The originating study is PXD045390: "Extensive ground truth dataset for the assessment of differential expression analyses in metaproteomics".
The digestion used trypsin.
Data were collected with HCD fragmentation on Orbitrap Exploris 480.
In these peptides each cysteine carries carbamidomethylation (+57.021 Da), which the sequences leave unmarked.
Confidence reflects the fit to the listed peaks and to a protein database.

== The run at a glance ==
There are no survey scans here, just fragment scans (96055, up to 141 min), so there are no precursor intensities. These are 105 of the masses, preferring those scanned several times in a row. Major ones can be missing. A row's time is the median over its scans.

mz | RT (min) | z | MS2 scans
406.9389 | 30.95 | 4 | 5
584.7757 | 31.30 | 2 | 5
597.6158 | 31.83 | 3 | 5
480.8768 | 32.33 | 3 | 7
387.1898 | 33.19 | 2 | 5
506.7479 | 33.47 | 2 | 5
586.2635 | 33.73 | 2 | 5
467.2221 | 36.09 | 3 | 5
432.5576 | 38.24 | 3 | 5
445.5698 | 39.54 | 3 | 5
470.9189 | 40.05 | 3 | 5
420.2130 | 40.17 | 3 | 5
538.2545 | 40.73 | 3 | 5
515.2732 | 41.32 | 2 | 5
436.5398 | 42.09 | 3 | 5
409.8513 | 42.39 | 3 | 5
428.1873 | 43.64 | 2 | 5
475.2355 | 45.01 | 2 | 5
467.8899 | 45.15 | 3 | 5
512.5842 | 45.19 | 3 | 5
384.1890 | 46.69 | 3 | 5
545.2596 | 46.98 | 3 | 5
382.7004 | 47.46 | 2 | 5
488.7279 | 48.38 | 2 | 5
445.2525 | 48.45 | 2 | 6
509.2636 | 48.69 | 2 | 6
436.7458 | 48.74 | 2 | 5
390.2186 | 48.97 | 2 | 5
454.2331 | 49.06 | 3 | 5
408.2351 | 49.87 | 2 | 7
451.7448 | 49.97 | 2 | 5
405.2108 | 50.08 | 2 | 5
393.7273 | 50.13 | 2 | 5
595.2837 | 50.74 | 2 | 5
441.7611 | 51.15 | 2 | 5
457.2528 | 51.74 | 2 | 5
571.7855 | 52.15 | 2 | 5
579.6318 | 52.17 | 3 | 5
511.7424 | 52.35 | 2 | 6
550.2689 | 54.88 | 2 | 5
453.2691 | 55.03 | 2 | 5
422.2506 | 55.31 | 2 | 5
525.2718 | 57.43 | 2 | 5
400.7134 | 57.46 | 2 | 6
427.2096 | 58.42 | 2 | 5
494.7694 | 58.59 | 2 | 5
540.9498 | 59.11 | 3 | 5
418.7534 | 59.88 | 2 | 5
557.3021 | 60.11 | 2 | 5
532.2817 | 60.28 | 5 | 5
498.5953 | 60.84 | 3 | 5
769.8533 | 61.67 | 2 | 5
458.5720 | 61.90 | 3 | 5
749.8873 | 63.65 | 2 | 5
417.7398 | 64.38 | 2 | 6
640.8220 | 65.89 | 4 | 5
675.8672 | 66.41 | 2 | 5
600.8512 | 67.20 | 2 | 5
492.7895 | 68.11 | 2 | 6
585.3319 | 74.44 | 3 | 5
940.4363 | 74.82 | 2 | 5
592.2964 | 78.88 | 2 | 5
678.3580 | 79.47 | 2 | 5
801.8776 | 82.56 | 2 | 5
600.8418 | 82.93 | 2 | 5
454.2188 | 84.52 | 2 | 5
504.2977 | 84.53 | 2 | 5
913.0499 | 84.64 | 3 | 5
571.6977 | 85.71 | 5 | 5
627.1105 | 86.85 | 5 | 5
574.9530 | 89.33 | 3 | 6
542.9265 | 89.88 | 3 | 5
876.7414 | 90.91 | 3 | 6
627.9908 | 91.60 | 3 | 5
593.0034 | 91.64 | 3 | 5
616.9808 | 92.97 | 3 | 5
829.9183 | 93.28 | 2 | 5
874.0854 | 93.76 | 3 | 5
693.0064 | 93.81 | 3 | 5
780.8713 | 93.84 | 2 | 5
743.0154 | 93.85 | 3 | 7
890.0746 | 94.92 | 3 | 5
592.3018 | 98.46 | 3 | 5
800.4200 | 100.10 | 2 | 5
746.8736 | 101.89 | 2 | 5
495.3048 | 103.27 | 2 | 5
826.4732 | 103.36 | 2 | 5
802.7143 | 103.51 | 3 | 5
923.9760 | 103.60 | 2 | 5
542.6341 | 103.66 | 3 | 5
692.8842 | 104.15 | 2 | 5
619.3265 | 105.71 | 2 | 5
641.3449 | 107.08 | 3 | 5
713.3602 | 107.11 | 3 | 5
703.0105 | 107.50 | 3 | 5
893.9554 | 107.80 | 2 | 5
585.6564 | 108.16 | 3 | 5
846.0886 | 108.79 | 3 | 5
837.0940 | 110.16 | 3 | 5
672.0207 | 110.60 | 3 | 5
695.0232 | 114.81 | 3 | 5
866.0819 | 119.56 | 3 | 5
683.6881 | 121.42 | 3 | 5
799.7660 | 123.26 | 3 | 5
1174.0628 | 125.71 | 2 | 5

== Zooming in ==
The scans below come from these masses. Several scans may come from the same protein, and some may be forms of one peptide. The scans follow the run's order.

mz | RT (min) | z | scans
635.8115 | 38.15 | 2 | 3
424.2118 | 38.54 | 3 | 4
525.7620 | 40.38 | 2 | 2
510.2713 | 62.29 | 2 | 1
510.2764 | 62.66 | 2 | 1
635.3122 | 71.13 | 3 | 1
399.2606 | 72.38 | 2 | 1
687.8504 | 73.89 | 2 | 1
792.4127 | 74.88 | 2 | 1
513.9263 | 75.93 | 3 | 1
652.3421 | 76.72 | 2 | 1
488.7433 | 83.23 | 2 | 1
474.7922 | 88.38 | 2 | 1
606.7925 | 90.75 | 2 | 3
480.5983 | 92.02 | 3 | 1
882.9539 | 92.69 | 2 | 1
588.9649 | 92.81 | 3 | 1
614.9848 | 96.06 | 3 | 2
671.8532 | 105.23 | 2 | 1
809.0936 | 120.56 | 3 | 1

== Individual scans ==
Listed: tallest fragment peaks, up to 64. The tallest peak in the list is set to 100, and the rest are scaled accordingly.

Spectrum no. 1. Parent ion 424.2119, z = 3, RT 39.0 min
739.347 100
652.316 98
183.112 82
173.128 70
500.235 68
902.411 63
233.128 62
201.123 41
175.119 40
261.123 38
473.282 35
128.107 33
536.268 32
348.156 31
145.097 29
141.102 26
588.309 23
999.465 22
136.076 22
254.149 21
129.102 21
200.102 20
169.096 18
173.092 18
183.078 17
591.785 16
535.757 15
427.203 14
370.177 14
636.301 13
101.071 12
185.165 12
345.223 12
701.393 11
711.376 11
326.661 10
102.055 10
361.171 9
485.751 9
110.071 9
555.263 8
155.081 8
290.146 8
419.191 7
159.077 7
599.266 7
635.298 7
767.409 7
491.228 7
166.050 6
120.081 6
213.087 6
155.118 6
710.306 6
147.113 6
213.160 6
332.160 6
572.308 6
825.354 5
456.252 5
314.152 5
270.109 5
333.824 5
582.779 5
Interpreted peaks: 739.347 y6; 652.316 y5; 183.112 b2-H2O; 173.128 a2; 500.235 y8++; 902.411 y7; 233.128 int. PY-CO; 201.123 b2; 175.119 y1; 261.123 int. PY; 348.156 int. PYS; 145.097 int. TA-CO; 141.102 int. AP-CO; 999.465 y8; 136.076 imm(Y); 254.149 b3-H2O; 169.096 int. AP; 173.092 int. TA; 535.757 y9++; 427.203 y3; 370.177 y6++; 101.071 imm(Q); 326.661 y5++; 361.171 y6-H2O++; 110.071 imm(H); 555.263 y4; 155.081 int. TA-H2O; 290.146 y2; 419.191 int. APYS; 491.228 y8-H2O++; 332.160 int. APY; 333.824 y8+++
Proposed sequence: VTAPYSPQHDR (0.99)
From: dTDP-4-dehydrorhamnose 3,5-epimerase (rmlC, Q1MIT9, Rhizobium johnstonii)

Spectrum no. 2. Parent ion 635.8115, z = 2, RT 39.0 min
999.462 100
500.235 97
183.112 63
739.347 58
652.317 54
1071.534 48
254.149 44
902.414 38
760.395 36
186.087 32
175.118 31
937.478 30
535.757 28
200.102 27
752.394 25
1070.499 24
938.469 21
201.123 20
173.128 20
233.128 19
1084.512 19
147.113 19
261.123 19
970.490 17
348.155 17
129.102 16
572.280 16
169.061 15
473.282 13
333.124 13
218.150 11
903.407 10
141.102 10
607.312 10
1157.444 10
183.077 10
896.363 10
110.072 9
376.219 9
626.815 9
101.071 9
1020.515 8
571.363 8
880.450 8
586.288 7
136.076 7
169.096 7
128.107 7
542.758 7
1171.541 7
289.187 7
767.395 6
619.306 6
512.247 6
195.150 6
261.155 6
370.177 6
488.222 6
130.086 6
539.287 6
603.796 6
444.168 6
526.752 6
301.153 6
Same neutral mass as scan 1, in a different charge state and at about the same time. Shared peaks include that scan's y1, y5, y6, y6++, y7, y8, y8++ and y9++.
Interpreted peaks: 999.462 y8; 500.235 y8++; 183.112 b2-H2O; 739.347 y6; 652.317 y5; 254.149 b3-H2O; 902.414 y7; 175.118 y1; 535.757 y9++; 1070.499 y9; 201.123 b2; 173.128 a2; 233.128 int. PY-CO; 261.123 int. PY; 348.155 int. PYS; 141.102 int. AP-CO; 110.072 imm(H); 626.815 prec-H2O++; 101.071 imm(Q); 136.076 imm(Y); 169.096 int. AP; 1171.541 y10; 619.306 b6; 370.177 y6++; 526.752 y9-H2O++
Proposed sequence: VTAPYSPQHDR (0.99)
From: dTDP-4-dehydrorhamnose 3,5-epimerase (rmlC, Q1MIT9, Rhizobium johnstonii)
Another precursor seems to contribute: GQM[Oxidation]GQVNYSAAK, charge 2, m/z 635.29; its peaks: 147.113 y1; 186.087 b2; 218.150 y2; 289.187 y3; 333.124 b3; 376.219 y4; 752.394 y7; 880.450 y8; 937.478 y9; 1084.512 y10

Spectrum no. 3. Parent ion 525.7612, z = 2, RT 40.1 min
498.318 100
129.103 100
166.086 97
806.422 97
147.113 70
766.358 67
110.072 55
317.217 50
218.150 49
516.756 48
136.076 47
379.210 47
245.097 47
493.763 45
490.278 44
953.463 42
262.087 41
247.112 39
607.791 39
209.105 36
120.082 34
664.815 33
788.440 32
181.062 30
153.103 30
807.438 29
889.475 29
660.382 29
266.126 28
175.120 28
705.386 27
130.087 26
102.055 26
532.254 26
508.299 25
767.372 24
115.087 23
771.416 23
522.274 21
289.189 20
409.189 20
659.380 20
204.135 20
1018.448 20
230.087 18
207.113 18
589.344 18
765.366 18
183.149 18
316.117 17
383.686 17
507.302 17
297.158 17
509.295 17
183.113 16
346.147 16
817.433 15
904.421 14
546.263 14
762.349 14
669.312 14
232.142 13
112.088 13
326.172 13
Interpreted peaks: 129.103 y1-H2O; 806.422 y8; 147.113 y1; 218.150 y2; 516.756 prec-H2O++; 245.097 b2; 493.763 prec-CH4SO++; 953.463 y9; 889.475 y9-CH4SO; 705.386 y7; 130.087 y1-NH3; 102.055 imm(E); 289.189 y3; 346.147 b3; 904.421 b9; 546.263 b5; 762.349 b7
Proposed sequence: PM[Oxidation]TSLSEAAK (0.85)
From: Pfk family kinase (RL0143, Q1MN20, Rhizobium johnstonii)

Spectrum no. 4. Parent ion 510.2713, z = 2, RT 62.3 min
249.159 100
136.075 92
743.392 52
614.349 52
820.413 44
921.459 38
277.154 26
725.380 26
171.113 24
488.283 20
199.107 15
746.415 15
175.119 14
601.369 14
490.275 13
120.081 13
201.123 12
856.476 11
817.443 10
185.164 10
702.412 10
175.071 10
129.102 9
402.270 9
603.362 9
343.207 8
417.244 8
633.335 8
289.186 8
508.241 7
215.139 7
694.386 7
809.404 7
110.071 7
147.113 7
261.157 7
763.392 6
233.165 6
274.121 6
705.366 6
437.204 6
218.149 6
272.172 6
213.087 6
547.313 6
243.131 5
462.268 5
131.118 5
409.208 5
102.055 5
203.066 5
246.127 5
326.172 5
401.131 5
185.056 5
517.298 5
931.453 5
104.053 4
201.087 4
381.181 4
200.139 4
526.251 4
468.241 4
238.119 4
Interpreted peaks: 249.159 a2; 136.075 imm(Y); 743.392 y7; 614.349 y6; 277.154 b2; 725.380 y7-H2O; 201.123 y2-NH3; 856.476 y8; 129.102 y1-H2O; 402.270 y4; 289.186 y3; 215.139 int. IE-CO; 147.113 y1; 218.149 y2; 213.087 int. PD; 243.131 int. IE; 102.055 imm(E); 326.172 int. PDL; 517.298 y5; 200.139 y2-H2O; 468.241 int. PDLAA
Proposed sequence: YIEPDLAAK (0.99)
From: N-(5'-phosphoribosyl)anthranilate isomerase (trpF, Q1MND7, Rhizobium johnstonii)
Another precursor seems to contribute: DSDTLALER, charge 2, m/z 510.25; its peaks: 175.119 y1; 203.066 b2; 417.244 y3; 488.283 y4; 601.369 y5; 702.412 y6; 817.443 y7

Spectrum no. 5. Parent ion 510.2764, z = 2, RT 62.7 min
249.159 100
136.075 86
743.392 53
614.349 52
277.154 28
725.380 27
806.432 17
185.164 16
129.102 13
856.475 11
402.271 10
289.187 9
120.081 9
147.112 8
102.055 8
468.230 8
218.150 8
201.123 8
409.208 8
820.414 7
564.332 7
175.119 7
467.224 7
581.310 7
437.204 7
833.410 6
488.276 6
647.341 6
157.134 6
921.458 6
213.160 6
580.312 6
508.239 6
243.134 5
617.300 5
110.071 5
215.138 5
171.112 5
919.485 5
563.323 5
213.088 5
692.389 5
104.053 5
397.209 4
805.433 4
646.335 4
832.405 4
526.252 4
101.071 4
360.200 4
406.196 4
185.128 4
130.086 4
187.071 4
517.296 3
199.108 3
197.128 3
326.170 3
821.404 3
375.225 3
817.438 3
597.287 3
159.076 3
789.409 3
The same precursor as scan 4 and at about the same time. Recurring here: scan 4's y1, y2, y3, y4, y5, y6, y7 and y8.
Interpreted peaks: 249.159 a2; 136.075 imm(Y); 743.392 y7; 614.349 y6; 277.154 b2; 725.380 y7-H2O; 129.102 y1-H2O; 856.475 y8; 402.271 y4; 289.187 y3; 147.112 y1; 102.055 imm(E); 218.150 y2; 201.123 y2-NH3; 157.134 int. LA-CO; 243.134 int. IE; 213.088 int. PD; 397.209 int. PDLA; 406.196 b3; 185.128 int. LA; 130.086 y1-NH3; 517.296 y5; 326.170 int. PDL
Proposed sequence: YIEPDLAAK (0.99)
From: N-(5'-phosphoribosyl)anthranilate isomerase (trpF, Q1MND7, Rhizobium johnstonii)
Another precursor seems to contribute: ITHDLIGEGDVVEK, charge 3, m/z 508.93; its peaks: 215.138 b2; 375.225 y3; 467.224 b4; 580.312 b5; 646.335 y6; 832.405 y8

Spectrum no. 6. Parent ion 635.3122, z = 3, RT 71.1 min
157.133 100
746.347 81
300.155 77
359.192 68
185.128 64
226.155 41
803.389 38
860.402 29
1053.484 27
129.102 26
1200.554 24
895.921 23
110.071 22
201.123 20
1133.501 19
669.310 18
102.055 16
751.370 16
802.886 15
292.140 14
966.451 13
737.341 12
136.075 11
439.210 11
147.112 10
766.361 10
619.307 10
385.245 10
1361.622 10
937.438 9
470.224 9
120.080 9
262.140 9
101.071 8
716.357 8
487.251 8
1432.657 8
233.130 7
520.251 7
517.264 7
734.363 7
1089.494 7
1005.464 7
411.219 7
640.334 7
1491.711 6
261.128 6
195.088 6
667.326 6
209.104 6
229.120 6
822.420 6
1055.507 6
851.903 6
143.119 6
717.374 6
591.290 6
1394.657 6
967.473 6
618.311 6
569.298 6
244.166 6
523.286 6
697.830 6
Interpreted peaks: 157.133 a2; 746.347 y13++; 300.155 b3; 359.192 y3; 185.128 b2; 226.155 int. PK; 803.389 y7; 860.402 y15++; 1053.484 y9; 1200.554 y10; 895.921 y16++; 110.071 imm(H); 201.123 int. DL-CO; 669.310 y11++; 802.886 y14++; 292.140 int. PGH; 966.451 y8; 737.341 y13-H2O++; 136.075 imm(Y); 439.210 int. PGHF; 470.224 y4-NH3; 120.080 imm(F); 262.140 y2; 101.071 imm(Q); 716.357 y6; 487.251 y4; 195.088 int. GH; 229.120 int. DL
Proposed sequence: LADLPGHFSYSTQQPKD (0.99)
From: dTDP-4-dehydrorhamnose 3,5-epimerase (rmlC, Q1MIT9, Rhizobium johnstonii)

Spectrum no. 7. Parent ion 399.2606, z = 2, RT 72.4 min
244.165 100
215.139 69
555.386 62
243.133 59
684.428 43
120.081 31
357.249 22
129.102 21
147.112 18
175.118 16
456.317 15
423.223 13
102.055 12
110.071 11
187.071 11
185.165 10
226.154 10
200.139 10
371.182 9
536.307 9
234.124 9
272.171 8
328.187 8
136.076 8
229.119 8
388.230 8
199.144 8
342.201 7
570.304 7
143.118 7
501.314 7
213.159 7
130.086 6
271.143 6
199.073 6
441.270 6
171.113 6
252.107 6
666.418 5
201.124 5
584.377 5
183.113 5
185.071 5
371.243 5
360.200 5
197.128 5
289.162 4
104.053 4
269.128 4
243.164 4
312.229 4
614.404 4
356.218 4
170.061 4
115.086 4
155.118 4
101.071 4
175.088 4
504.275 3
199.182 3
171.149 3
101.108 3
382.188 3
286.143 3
Interpreted peaks: 244.165 y2; 215.139 a2; 555.386 y5; 243.133 b2; 684.428 y6; 357.249 y3; 129.102 y1-H2O; 147.112 y1; 456.317 y4; 102.055 imm(E); 185.165 int. VL-CO; 226.154 y2-H2O; 328.187 int. EVV; 229.119 int. EV; 199.144 int. VV; 342.201 b3; 213.159 int. VL; 130.086 y1-NH3; 441.270 b4; 666.418 y6-H2O; 201.124 int. EV-CO; 312.229 int. VVL; 171.149 int. VV-CO; 101.108 imm(K)
Proposed sequence: LEVVLPK (0.99)
From: HTH-type transcriptional regulator TtuA (pRL120104, Q1M4Z9, Rhizobium johnstonii)

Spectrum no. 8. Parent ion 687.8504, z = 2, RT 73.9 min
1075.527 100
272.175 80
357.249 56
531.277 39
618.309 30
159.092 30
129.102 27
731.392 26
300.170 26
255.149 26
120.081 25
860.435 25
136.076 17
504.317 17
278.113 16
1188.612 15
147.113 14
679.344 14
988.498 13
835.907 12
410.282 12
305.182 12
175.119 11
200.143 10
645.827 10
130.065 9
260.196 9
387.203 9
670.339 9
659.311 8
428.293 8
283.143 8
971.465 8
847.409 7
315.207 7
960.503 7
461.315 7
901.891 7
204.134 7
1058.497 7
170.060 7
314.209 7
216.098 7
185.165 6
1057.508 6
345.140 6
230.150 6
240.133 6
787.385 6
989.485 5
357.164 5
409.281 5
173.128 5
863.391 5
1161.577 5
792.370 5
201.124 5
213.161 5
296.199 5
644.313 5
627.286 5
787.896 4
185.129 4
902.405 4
Interpreted peaks: 1075.527 y10; 272.175 a2; 531.277 y5; 618.309 y6; 159.092 imm(W); 129.102 y1-H2O; 731.392 y7; 300.170 b2; 860.435 y8; 1188.612 y11; 147.113 y1; 988.498 y9; 305.182 y3; 387.203 b3; 971.465 y9-NH3; 204.134 y2; 1058.497 y10-NH3; 216.098 int. SQ; 1057.508 y10-H2O; 345.140 int. SQE; 173.128 int. LS-CO; 201.124 int. LS
Proposed sequence: WLSQELSPETGK (0.99)
From: dTDP-4-dehydrorhamnose 3,5-epimerase (rmlC, Q1MIT9, Rhizobium johnstonii)

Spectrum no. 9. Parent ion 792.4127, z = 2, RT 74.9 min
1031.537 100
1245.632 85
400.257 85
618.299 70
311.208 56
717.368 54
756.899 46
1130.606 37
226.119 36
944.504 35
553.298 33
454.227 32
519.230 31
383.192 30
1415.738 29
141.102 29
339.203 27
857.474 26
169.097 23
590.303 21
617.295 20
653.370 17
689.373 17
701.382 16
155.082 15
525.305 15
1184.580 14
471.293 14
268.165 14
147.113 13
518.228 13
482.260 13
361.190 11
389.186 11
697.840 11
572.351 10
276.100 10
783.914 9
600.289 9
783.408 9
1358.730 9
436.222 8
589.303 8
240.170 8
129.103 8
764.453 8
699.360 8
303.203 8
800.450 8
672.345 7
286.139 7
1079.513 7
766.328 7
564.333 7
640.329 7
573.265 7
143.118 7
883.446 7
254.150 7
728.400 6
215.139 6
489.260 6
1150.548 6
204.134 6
Interpreted peaks: 1031.537 y11; 1245.632 y13; 400.257 y4; 311.208 a4; 756.899 y16++; 1130.606 y12; 226.119 b3; 944.504 y10; 553.298 b6; 454.227 b5; 383.192 int. PGID; 1415.738 y15; 141.102 a2; 339.203 b4; 857.474 y9; 169.097 b2; 701.382 y7; 155.082 int. PG; 525.305 a6; 1184.580 b13; 471.293 y5; 268.165 int. PGI; 147.113 y1; 482.260 int. PGIDV; 783.914 prec-H2O++ isotope; 783.408 prec-H2O++; 436.222 b5-H2O; 129.103 y1-H2O; 303.203 y3; 800.450 y8; 286.139 int. GID; 640.329 b7; 883.446 b10; 254.150 int. PGV
Proposed sequence: APGIDVSSGVETAPGVK (0.99)
From: N-(5'-phosphoribosyl)anthranilate isomerase (trpF, Q1MND7, Rhizobium johnstonii)

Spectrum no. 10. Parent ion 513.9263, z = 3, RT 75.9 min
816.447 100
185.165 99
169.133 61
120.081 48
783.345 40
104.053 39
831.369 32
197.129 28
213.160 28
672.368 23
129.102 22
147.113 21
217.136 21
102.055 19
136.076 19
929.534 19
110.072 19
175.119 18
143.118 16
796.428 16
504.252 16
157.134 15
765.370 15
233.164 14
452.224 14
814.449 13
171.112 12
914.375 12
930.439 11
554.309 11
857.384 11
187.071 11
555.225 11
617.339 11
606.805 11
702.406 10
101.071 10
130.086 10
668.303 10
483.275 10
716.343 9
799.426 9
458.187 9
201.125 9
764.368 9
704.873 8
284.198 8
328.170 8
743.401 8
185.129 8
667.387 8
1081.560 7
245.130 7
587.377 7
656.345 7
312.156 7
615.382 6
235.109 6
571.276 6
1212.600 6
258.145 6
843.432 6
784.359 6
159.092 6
Interpreted peaks: 104.053 imm(M); 129.102 y1-H2O; 147.113 y1; 102.055 imm(E); 110.072 imm(H); 796.428 y7; 554.309 y5; 606.805 y11++; 101.071 imm(Q); 130.086 y1-NH3; 483.275 y4; 201.125 y2-NH3; 704.873 y13++; 328.170 b3; 667.387 y6; 1081.560 y10; 656.345 y12++; 1212.600 y11
Proposed sequence: MPVMDGIELAHQAK (0.99)
From: Two-component response regulator transcriptional regulatory protein (RL4327, Q1MB69, Rhizobium johnstonii)
Another precursor seems to contribute: VINDLDIVK, charge 2, m/z 514.80; its peaks: 213.160 b2; 587.377 y5; 702.406 y6; 816.447 y7; 929.534 y8

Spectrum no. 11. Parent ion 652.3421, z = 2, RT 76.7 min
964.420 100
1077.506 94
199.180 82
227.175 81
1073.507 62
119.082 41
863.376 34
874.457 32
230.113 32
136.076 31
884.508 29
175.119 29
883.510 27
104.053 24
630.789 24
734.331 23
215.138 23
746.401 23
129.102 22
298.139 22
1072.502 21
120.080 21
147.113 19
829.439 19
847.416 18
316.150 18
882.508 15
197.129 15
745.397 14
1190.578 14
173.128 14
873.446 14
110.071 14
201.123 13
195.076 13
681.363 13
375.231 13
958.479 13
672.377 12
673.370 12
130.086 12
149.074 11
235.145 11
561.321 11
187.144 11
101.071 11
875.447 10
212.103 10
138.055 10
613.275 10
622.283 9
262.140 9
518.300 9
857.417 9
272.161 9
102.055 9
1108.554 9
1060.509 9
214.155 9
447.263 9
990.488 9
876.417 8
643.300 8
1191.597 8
Interpreted peaks: 964.420 y8; 1077.506 y9; 199.180 a2; 227.175 b2; 863.376 y7; 175.119 y1; 734.331 y6; 298.139 int. DSL-H2O; 316.150 int. DSL; 1190.578 y10; 375.231 y3; 102.055 imm(E)
Proposed sequence: ILITEDEDSLR (0.99)
From: Two-component response regulator transcriptional regulatory protein (RL4327, Q1MB69, Rhizobium johnstonii)

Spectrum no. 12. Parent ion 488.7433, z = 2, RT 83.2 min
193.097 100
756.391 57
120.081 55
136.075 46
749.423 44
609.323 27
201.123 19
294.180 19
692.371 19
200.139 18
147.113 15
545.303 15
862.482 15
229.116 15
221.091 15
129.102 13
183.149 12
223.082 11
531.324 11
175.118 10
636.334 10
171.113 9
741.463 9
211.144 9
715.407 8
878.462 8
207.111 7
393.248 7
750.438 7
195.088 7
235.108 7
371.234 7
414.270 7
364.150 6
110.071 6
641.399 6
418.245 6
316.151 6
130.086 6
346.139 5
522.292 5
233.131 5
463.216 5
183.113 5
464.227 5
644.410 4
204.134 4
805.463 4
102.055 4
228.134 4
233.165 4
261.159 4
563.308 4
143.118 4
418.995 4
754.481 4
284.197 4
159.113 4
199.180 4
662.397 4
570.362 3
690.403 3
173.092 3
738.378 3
Interpreted peaks: 193.097 a2; 756.391 y6; 120.081 imm(F); 136.075 imm(Y); 609.323 y5; 201.123 int. EV-CO; 294.180 y2; 147.113 y1; 229.116 int. EV; 221.091 b2; 129.102 y1-H2O; 207.111 int. FS-CO; 393.248 y3; 235.108 int. FS; 364.150 int. FSE; 316.151 int. SEV; 130.086 y1-NH3; 346.139 int. FSE-H2O; 522.292 y4; 463.216 int. FSEV; 102.055 imm(E); 738.378 y6-H2O
Proposed sequence: GYFSEVFK (0.99)
From: dTDP-4-dehydrorhamnose 3,5-epimerase (rmlC, Q1MIT9, Rhizobium johnstonii)

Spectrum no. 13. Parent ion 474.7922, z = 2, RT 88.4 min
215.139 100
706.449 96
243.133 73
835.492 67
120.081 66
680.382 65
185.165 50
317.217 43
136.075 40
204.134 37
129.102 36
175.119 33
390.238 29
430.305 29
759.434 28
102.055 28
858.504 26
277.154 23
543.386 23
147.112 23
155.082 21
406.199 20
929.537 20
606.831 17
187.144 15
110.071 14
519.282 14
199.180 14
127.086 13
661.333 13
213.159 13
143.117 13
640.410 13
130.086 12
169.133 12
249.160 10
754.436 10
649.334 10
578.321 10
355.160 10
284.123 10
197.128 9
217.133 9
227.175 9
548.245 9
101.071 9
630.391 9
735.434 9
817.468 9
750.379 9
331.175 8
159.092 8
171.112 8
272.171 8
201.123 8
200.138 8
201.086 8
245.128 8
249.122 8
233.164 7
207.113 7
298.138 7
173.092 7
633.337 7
Interpreted peaks: 215.139 a2; 706.449 y6; 243.133 b2; 835.492 y7; 317.217 y3; 136.075 imm(Y); 204.134 y2; 129.102 y1-H2O; 390.238 int. YLL; 430.305 y4; 102.055 imm(E); 277.154 int. YL; 543.386 y5; 147.112 y1; 406.199 b3; 519.282 b4; 199.180 int. LL-CO; 143.117 int. IG-CO; 130.086 y1-NH3; 249.160 int. YL-CO; 227.175 int. LL; 171.112 int. IG
Proposed sequence: IEYLLIGK (0.99)
From: Transmembrane polysaccharide synthesis protein (pssL, Q1MD43, Rhizobium johnstonii)
Another precursor seems to contribute: VLGPEAVEDLVKR, charge 3, m/z 475.61; its peaks: 175.119 y1; 213.159 b2; 630.391 y5; 759.434 y6; 858.504 y7; 929.537 y8

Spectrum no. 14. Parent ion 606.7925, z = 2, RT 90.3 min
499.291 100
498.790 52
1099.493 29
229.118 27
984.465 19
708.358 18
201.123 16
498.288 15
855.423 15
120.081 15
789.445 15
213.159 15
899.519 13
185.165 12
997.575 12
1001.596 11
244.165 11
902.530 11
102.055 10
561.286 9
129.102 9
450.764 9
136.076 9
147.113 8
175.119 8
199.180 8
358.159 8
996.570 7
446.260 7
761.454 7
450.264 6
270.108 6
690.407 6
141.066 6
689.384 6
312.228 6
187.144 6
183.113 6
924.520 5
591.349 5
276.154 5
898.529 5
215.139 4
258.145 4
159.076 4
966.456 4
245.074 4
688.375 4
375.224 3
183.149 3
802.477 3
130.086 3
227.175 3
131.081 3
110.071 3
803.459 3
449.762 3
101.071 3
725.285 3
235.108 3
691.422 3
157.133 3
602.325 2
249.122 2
Interpreted peaks: 1099.493 y9; 229.118 b2; 984.465 y8; 708.358 y6; 201.123 a2; 855.423 y7; 120.081 imm(F); 102.055 imm(E); 561.286 y5; 129.102 y1-H2O; 147.113 y1; 358.159 b3; 446.260 y4; 276.154 y2; 258.145 y2-H2O; 966.456 y8-H2O; 375.224 y3; 130.086 y1-NH3
Proposed sequence: IDEFFDAVEK (0.99)
From: N-(5'-phosphoribosyl)anthranilate isomerase (trpF, Q1MND7, Rhizobium johnstonii)
Another precursor seems to contribute: IVVIGGTGLIGSK, charge 2, m/z 607.38; its peaks: 213.159 b2; 312.228 b3; 789.445 y9; 902.530 y10; 1001.596 y11

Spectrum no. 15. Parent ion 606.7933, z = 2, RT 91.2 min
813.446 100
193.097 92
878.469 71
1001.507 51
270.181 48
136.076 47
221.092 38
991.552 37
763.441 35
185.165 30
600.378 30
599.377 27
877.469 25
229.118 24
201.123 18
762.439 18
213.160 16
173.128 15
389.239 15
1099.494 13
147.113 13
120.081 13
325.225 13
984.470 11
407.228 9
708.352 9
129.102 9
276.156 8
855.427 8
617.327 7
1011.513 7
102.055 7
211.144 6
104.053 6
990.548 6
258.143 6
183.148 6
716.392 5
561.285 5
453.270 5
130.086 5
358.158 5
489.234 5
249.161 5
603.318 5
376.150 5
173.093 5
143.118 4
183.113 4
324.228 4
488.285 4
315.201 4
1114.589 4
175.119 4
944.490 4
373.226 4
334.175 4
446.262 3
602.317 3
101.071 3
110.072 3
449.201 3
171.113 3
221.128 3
Same precursor as scan 14. Shared peaks include that scan's y1, y2, y4, y5, y6, y7, y8 and y9.
Interpreted peaks: 229.118 b2; 201.123 a2; 1099.494 y9; 147.113 y1; 120.081 imm(F); 984.470 y8; 708.352 y6; 129.102 y1-H2O; 276.156 y2; 855.427 y7; 102.055 imm(E); 258.143 y2-H2O; 561.285 y5; 130.086 y1-NH3; 358.158 b3; 446.262 y4
Proposed sequence: IDEFFDAVEK (0.90)
From: N-(5'-phosphoribosyl)anthranilate isomerase (trpF, Q1MND7, Rhizobium johnstonii)
Another precursor seems to contribute: VLGMPVEEALR, charge 2, m/z 607.34; its peaks: 175.119 y1; 213.160 b2; 270.181 b3; 488.285 y4; 617.327 y5; 716.392 y6; 813.446 y7; 944.490 y8; 1001.507 y9; 1114.589 y10

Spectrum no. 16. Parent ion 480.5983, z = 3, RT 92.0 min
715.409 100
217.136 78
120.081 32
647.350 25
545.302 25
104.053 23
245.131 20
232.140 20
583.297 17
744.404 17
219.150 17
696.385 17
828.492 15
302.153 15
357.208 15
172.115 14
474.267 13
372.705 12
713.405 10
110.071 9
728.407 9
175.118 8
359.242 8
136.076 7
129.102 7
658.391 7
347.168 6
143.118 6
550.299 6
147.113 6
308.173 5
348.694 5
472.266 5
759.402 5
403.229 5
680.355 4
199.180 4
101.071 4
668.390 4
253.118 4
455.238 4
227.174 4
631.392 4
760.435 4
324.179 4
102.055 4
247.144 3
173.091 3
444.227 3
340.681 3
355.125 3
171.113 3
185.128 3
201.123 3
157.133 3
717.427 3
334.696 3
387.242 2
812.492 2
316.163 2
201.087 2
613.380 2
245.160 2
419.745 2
Interpreted peaks: 120.081 imm(F); 647.350 y6; 583.297 b5; 744.404 y7; 696.385 b6; 372.705 y7++; 110.071 imm(H); 129.102 y1-H2O; 143.118 a2; 550.299 y5; 147.113 y1; 308.173 b3; 348.694 b6++; 403.229 y4; 101.071 imm(Q); 668.390 a6; 455.238 b4; 324.179 y6++; 444.227 int. PFAQ; 171.113 b2; 316.163 int. PFA
Proposed sequence: GLHFQIPPFAQGK (0.80); or GLHFQLPPFAQGK (0.15)
Leucine and isoleucine cannot be told apart here.
From: dTDP-4-dehydrorhamnose 3,5-epimerase (rmlC, Q1MIT9, Rhizobium johnstonii)
Another precursor seems to contribute: MLGLADLAR, charge 2, m/z 480.27; its peaks: 175.118 y1; 245.131 b2; 302.153 b3; 359.242 y3; 474.267 y4; 545.302 y5; 658.391 y6; 715.409 y7; 828.492 y8

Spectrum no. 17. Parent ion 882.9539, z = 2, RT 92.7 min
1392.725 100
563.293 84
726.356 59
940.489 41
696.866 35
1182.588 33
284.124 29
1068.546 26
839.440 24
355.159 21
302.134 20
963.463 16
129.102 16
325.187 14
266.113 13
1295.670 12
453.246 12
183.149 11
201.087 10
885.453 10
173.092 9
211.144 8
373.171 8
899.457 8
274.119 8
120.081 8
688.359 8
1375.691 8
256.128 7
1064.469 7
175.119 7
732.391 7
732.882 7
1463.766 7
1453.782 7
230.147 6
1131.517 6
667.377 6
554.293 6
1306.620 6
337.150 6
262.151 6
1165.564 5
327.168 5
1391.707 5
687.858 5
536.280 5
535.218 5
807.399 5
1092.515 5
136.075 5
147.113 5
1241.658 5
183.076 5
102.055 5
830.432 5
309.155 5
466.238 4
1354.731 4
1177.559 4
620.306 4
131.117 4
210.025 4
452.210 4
Interpreted peaks: 1392.725 y12; 563.293 y5; 726.356 y6; 940.489 y8; 696.866 y12++; 1182.588 y10; 284.124 b3-H2O; 1068.546 y9; 839.440 y7; 355.159 b4-H2O; 302.134 b3; 325.187 int. PLN; 1295.670 y11; 453.246 int. PLNQ; 183.149 int. PL-CO; 201.087 b2; 173.092 a2; 211.144 int. PL; 373.171 b4; 120.081 imm(F); 688.359 y12-NH3++; 1375.691 y12-NH3; 175.119 y1; 732.391 y13++; 1463.766 y13; 667.377 int. PLNQTI; 554.293 int. PLNQT; 262.151 y2; 1165.564 y10-NH3; 687.858 y12-H2O++; 807.399 b8-H2O; 136.075 imm(Y); 183.076 b2-H2O; 102.055 a1; 466.238 y4; 452.210 b5-H2O
Proposed sequence: EATAPLNQTIYPGFSR (0.99)
From: Transmembrane polysaccharide synthesis protein (pssL, Q1MD43, Rhizobium johnstonii)

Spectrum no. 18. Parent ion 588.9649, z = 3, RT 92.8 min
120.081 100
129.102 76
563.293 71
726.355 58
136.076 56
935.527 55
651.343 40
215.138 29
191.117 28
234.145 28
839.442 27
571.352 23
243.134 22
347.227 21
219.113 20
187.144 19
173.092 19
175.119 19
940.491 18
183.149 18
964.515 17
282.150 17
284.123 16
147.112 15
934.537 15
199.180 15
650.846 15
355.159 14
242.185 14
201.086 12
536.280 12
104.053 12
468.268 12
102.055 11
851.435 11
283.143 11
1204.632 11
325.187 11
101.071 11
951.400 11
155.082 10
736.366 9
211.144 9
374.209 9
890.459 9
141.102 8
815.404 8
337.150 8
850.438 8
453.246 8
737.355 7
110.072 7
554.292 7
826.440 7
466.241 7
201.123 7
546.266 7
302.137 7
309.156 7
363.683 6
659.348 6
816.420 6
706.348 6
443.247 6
The same neutral mass as scan 17, in a different charge state and at about the same time. Recurring here: that scan's b2, b3, y1, y4, y5, y6, y7 and y8.
Interpreted peaks: 120.081 imm(F); 563.293 y5; 726.355 y6; 136.076 imm(Y); 839.442 y7; 173.092 a2; 175.119 y1; 940.491 y8; 282.150 y5++; 284.123 b3-H2O; 355.159 b4-H2O; 201.086 b2; 102.055 a1; 325.187 int. PLN; 101.071 imm(Q); 374.209 int. IYP; 453.246 int. PLNQ; 554.292 int. PLNQT; 466.241 y4; 546.266 y5-NH3; 302.137 b3; 363.683 y6++
Proposed sequence: EATAPLNQTIYPGFSR (0.90)
From: Transmembrane polysaccharide synthesis protein (pssL, Q1MD43, Rhizobium johnstonii)

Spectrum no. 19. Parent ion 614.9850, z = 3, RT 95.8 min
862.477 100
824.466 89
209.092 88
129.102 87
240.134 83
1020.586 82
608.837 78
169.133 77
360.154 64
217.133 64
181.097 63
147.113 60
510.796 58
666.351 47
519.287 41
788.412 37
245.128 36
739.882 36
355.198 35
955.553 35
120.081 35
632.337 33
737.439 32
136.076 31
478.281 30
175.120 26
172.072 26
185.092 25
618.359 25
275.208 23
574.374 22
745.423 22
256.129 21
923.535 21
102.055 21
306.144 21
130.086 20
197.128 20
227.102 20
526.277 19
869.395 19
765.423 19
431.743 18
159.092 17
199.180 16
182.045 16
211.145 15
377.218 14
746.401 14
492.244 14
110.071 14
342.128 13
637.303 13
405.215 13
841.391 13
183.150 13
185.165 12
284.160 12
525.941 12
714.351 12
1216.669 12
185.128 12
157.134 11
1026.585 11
Interpreted peaks: 129.102 y1-H2O; 147.113 y1; 788.412 b7; 739.882 b13-NH3++; 120.081 imm(F); 632.337 b6; 130.086 y1-NH3; 197.128 b2-H2O; 841.391 y7
Proposed sequence: TITTNTRTLTNMFNSK (0.90)
From: Phosphate transporter (CHLRE_02g144650v5, A8J0U1, Chlamydomonas reinhardtii)

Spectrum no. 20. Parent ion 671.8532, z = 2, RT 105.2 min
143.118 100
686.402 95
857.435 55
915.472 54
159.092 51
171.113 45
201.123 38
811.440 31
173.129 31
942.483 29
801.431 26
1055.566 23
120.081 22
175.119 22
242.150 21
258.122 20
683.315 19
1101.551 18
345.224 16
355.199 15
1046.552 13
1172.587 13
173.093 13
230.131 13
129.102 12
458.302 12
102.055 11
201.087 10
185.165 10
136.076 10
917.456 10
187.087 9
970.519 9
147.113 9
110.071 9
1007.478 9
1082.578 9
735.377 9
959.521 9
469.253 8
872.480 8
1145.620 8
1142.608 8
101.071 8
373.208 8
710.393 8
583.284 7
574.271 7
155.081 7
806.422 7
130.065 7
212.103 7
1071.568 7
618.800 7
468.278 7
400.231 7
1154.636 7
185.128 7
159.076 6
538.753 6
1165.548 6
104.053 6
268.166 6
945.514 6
Interpreted peaks: 143.118 a2; 686.402 y6; 915.472 y8; 159.092 imm(W); 171.113 b2; 801.431 y7; 175.119 y1; 242.150 b3; 258.122 int. AW; 1101.551 y9; 345.224 y3; 1172.587 y10; 230.131 int. AW-CO; 185.128 int. IA; 104.053 imm(M)
Proposed sequence: GIAWNDPMIGIR (0.99)
From: dTDP-4-dehydrorhamnose 3,5-epimerase (rmlC, Q1MIT9, Rhizobium johnstonii)

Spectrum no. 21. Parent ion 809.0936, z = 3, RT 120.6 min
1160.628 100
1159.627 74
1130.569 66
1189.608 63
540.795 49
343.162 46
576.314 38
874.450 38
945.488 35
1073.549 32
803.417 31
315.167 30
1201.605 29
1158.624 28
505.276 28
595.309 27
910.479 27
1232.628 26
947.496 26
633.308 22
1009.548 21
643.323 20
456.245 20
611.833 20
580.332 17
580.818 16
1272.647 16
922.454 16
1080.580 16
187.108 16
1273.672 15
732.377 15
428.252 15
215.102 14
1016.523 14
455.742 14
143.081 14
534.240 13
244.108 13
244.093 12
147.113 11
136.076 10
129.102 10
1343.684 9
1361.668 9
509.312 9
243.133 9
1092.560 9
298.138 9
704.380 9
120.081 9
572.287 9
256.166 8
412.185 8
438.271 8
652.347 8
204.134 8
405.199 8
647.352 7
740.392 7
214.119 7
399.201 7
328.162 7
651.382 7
Interpreted peaks: no ion series assigned
Proposed sequence: none found

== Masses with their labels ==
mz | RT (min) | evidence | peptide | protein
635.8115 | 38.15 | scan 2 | VTAPYSPQHDR | rmlC
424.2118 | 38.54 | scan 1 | VTAPYSPQHDR | rmlC
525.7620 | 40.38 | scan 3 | PM[Oxidation]TSLSEAAK | Pfk family kinase (Q1MN20)
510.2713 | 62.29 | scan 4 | YIEPDLAAK | trpF
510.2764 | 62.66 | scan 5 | YIEPDLAAK | trpF
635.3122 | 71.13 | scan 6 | LADLPGHFSYSTQQPKD | rmlC
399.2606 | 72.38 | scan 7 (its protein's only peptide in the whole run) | LEVVLPK | HTH-type transcriptional regulator TtuA (Q1M4Z9) (rests on one peptide)
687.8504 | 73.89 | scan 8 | WLSQELSPETGK | rmlC
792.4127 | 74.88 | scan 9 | APGIDVSSGVETAPGVK | trpF
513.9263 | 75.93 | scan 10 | MPVMDGIELAHQAK | Two-component response regulator transcriptional regulatory protein (Q1MB69)
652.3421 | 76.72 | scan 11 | ILITEDEDSLR | Two-component response regulator transcriptional regulatory protein (Q1MB69)
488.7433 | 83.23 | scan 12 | GYFSEVFK | rmlC
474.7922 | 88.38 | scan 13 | IEYLLIGK | pssL
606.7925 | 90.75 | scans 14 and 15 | IDEFFDAVEK | trpF
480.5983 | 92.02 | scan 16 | GLHFQIPPFAQGK (I or L uncertain) | rmlC
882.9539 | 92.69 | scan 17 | EATAPLNQTIYPGFSR | pssL
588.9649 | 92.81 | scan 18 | EATAPLNQTIYPGFSR | pssL
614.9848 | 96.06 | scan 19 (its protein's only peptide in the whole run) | TITTNTRTLTNMFNSK | Phosphate transporter (A8J0U1) (rests on one peptide)
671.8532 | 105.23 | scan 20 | GIAWNDPMIGIR | rmlC
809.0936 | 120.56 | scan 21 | unknown | -

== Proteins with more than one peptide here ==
- Scans 1, 2, 6, 8, 12, 16 and 20: 6 peptides of dTDP-4-dehydrorhamnose 3,5-epimerase (rmlC, Q1MIT9, Rhizobium johnstonii). These scans cover residues 24-31, 60-72, 98-109, 134-156 and 176-192 of its 192 residues.
- Scans 4, 5, 9, 14 and 15: 3 peptides of N-(5'-phosphoribosyl)anthranilate isomerase (trpF, Q1MND7, Rhizobium johnstonii). These scans cover residues 38-46, 182-198 and 203-212 of its 222 residues.
- Scans 10 and 11: 2 peptides of Two-component response regulator transcriptional regulatory protein (RL4327, Q1MB69, Rhizobium johnstonii). These scans cover residues 4-14 and 55-68 of its 119 residues.
- Scans 13, 17 and 18: 2 peptides of Transmembrane polysaccharide synthesis protein (pssL, Q1MD43, Rhizobium johnstonii). These scans cover residues 245-252 and 275-290 of its 519 residues.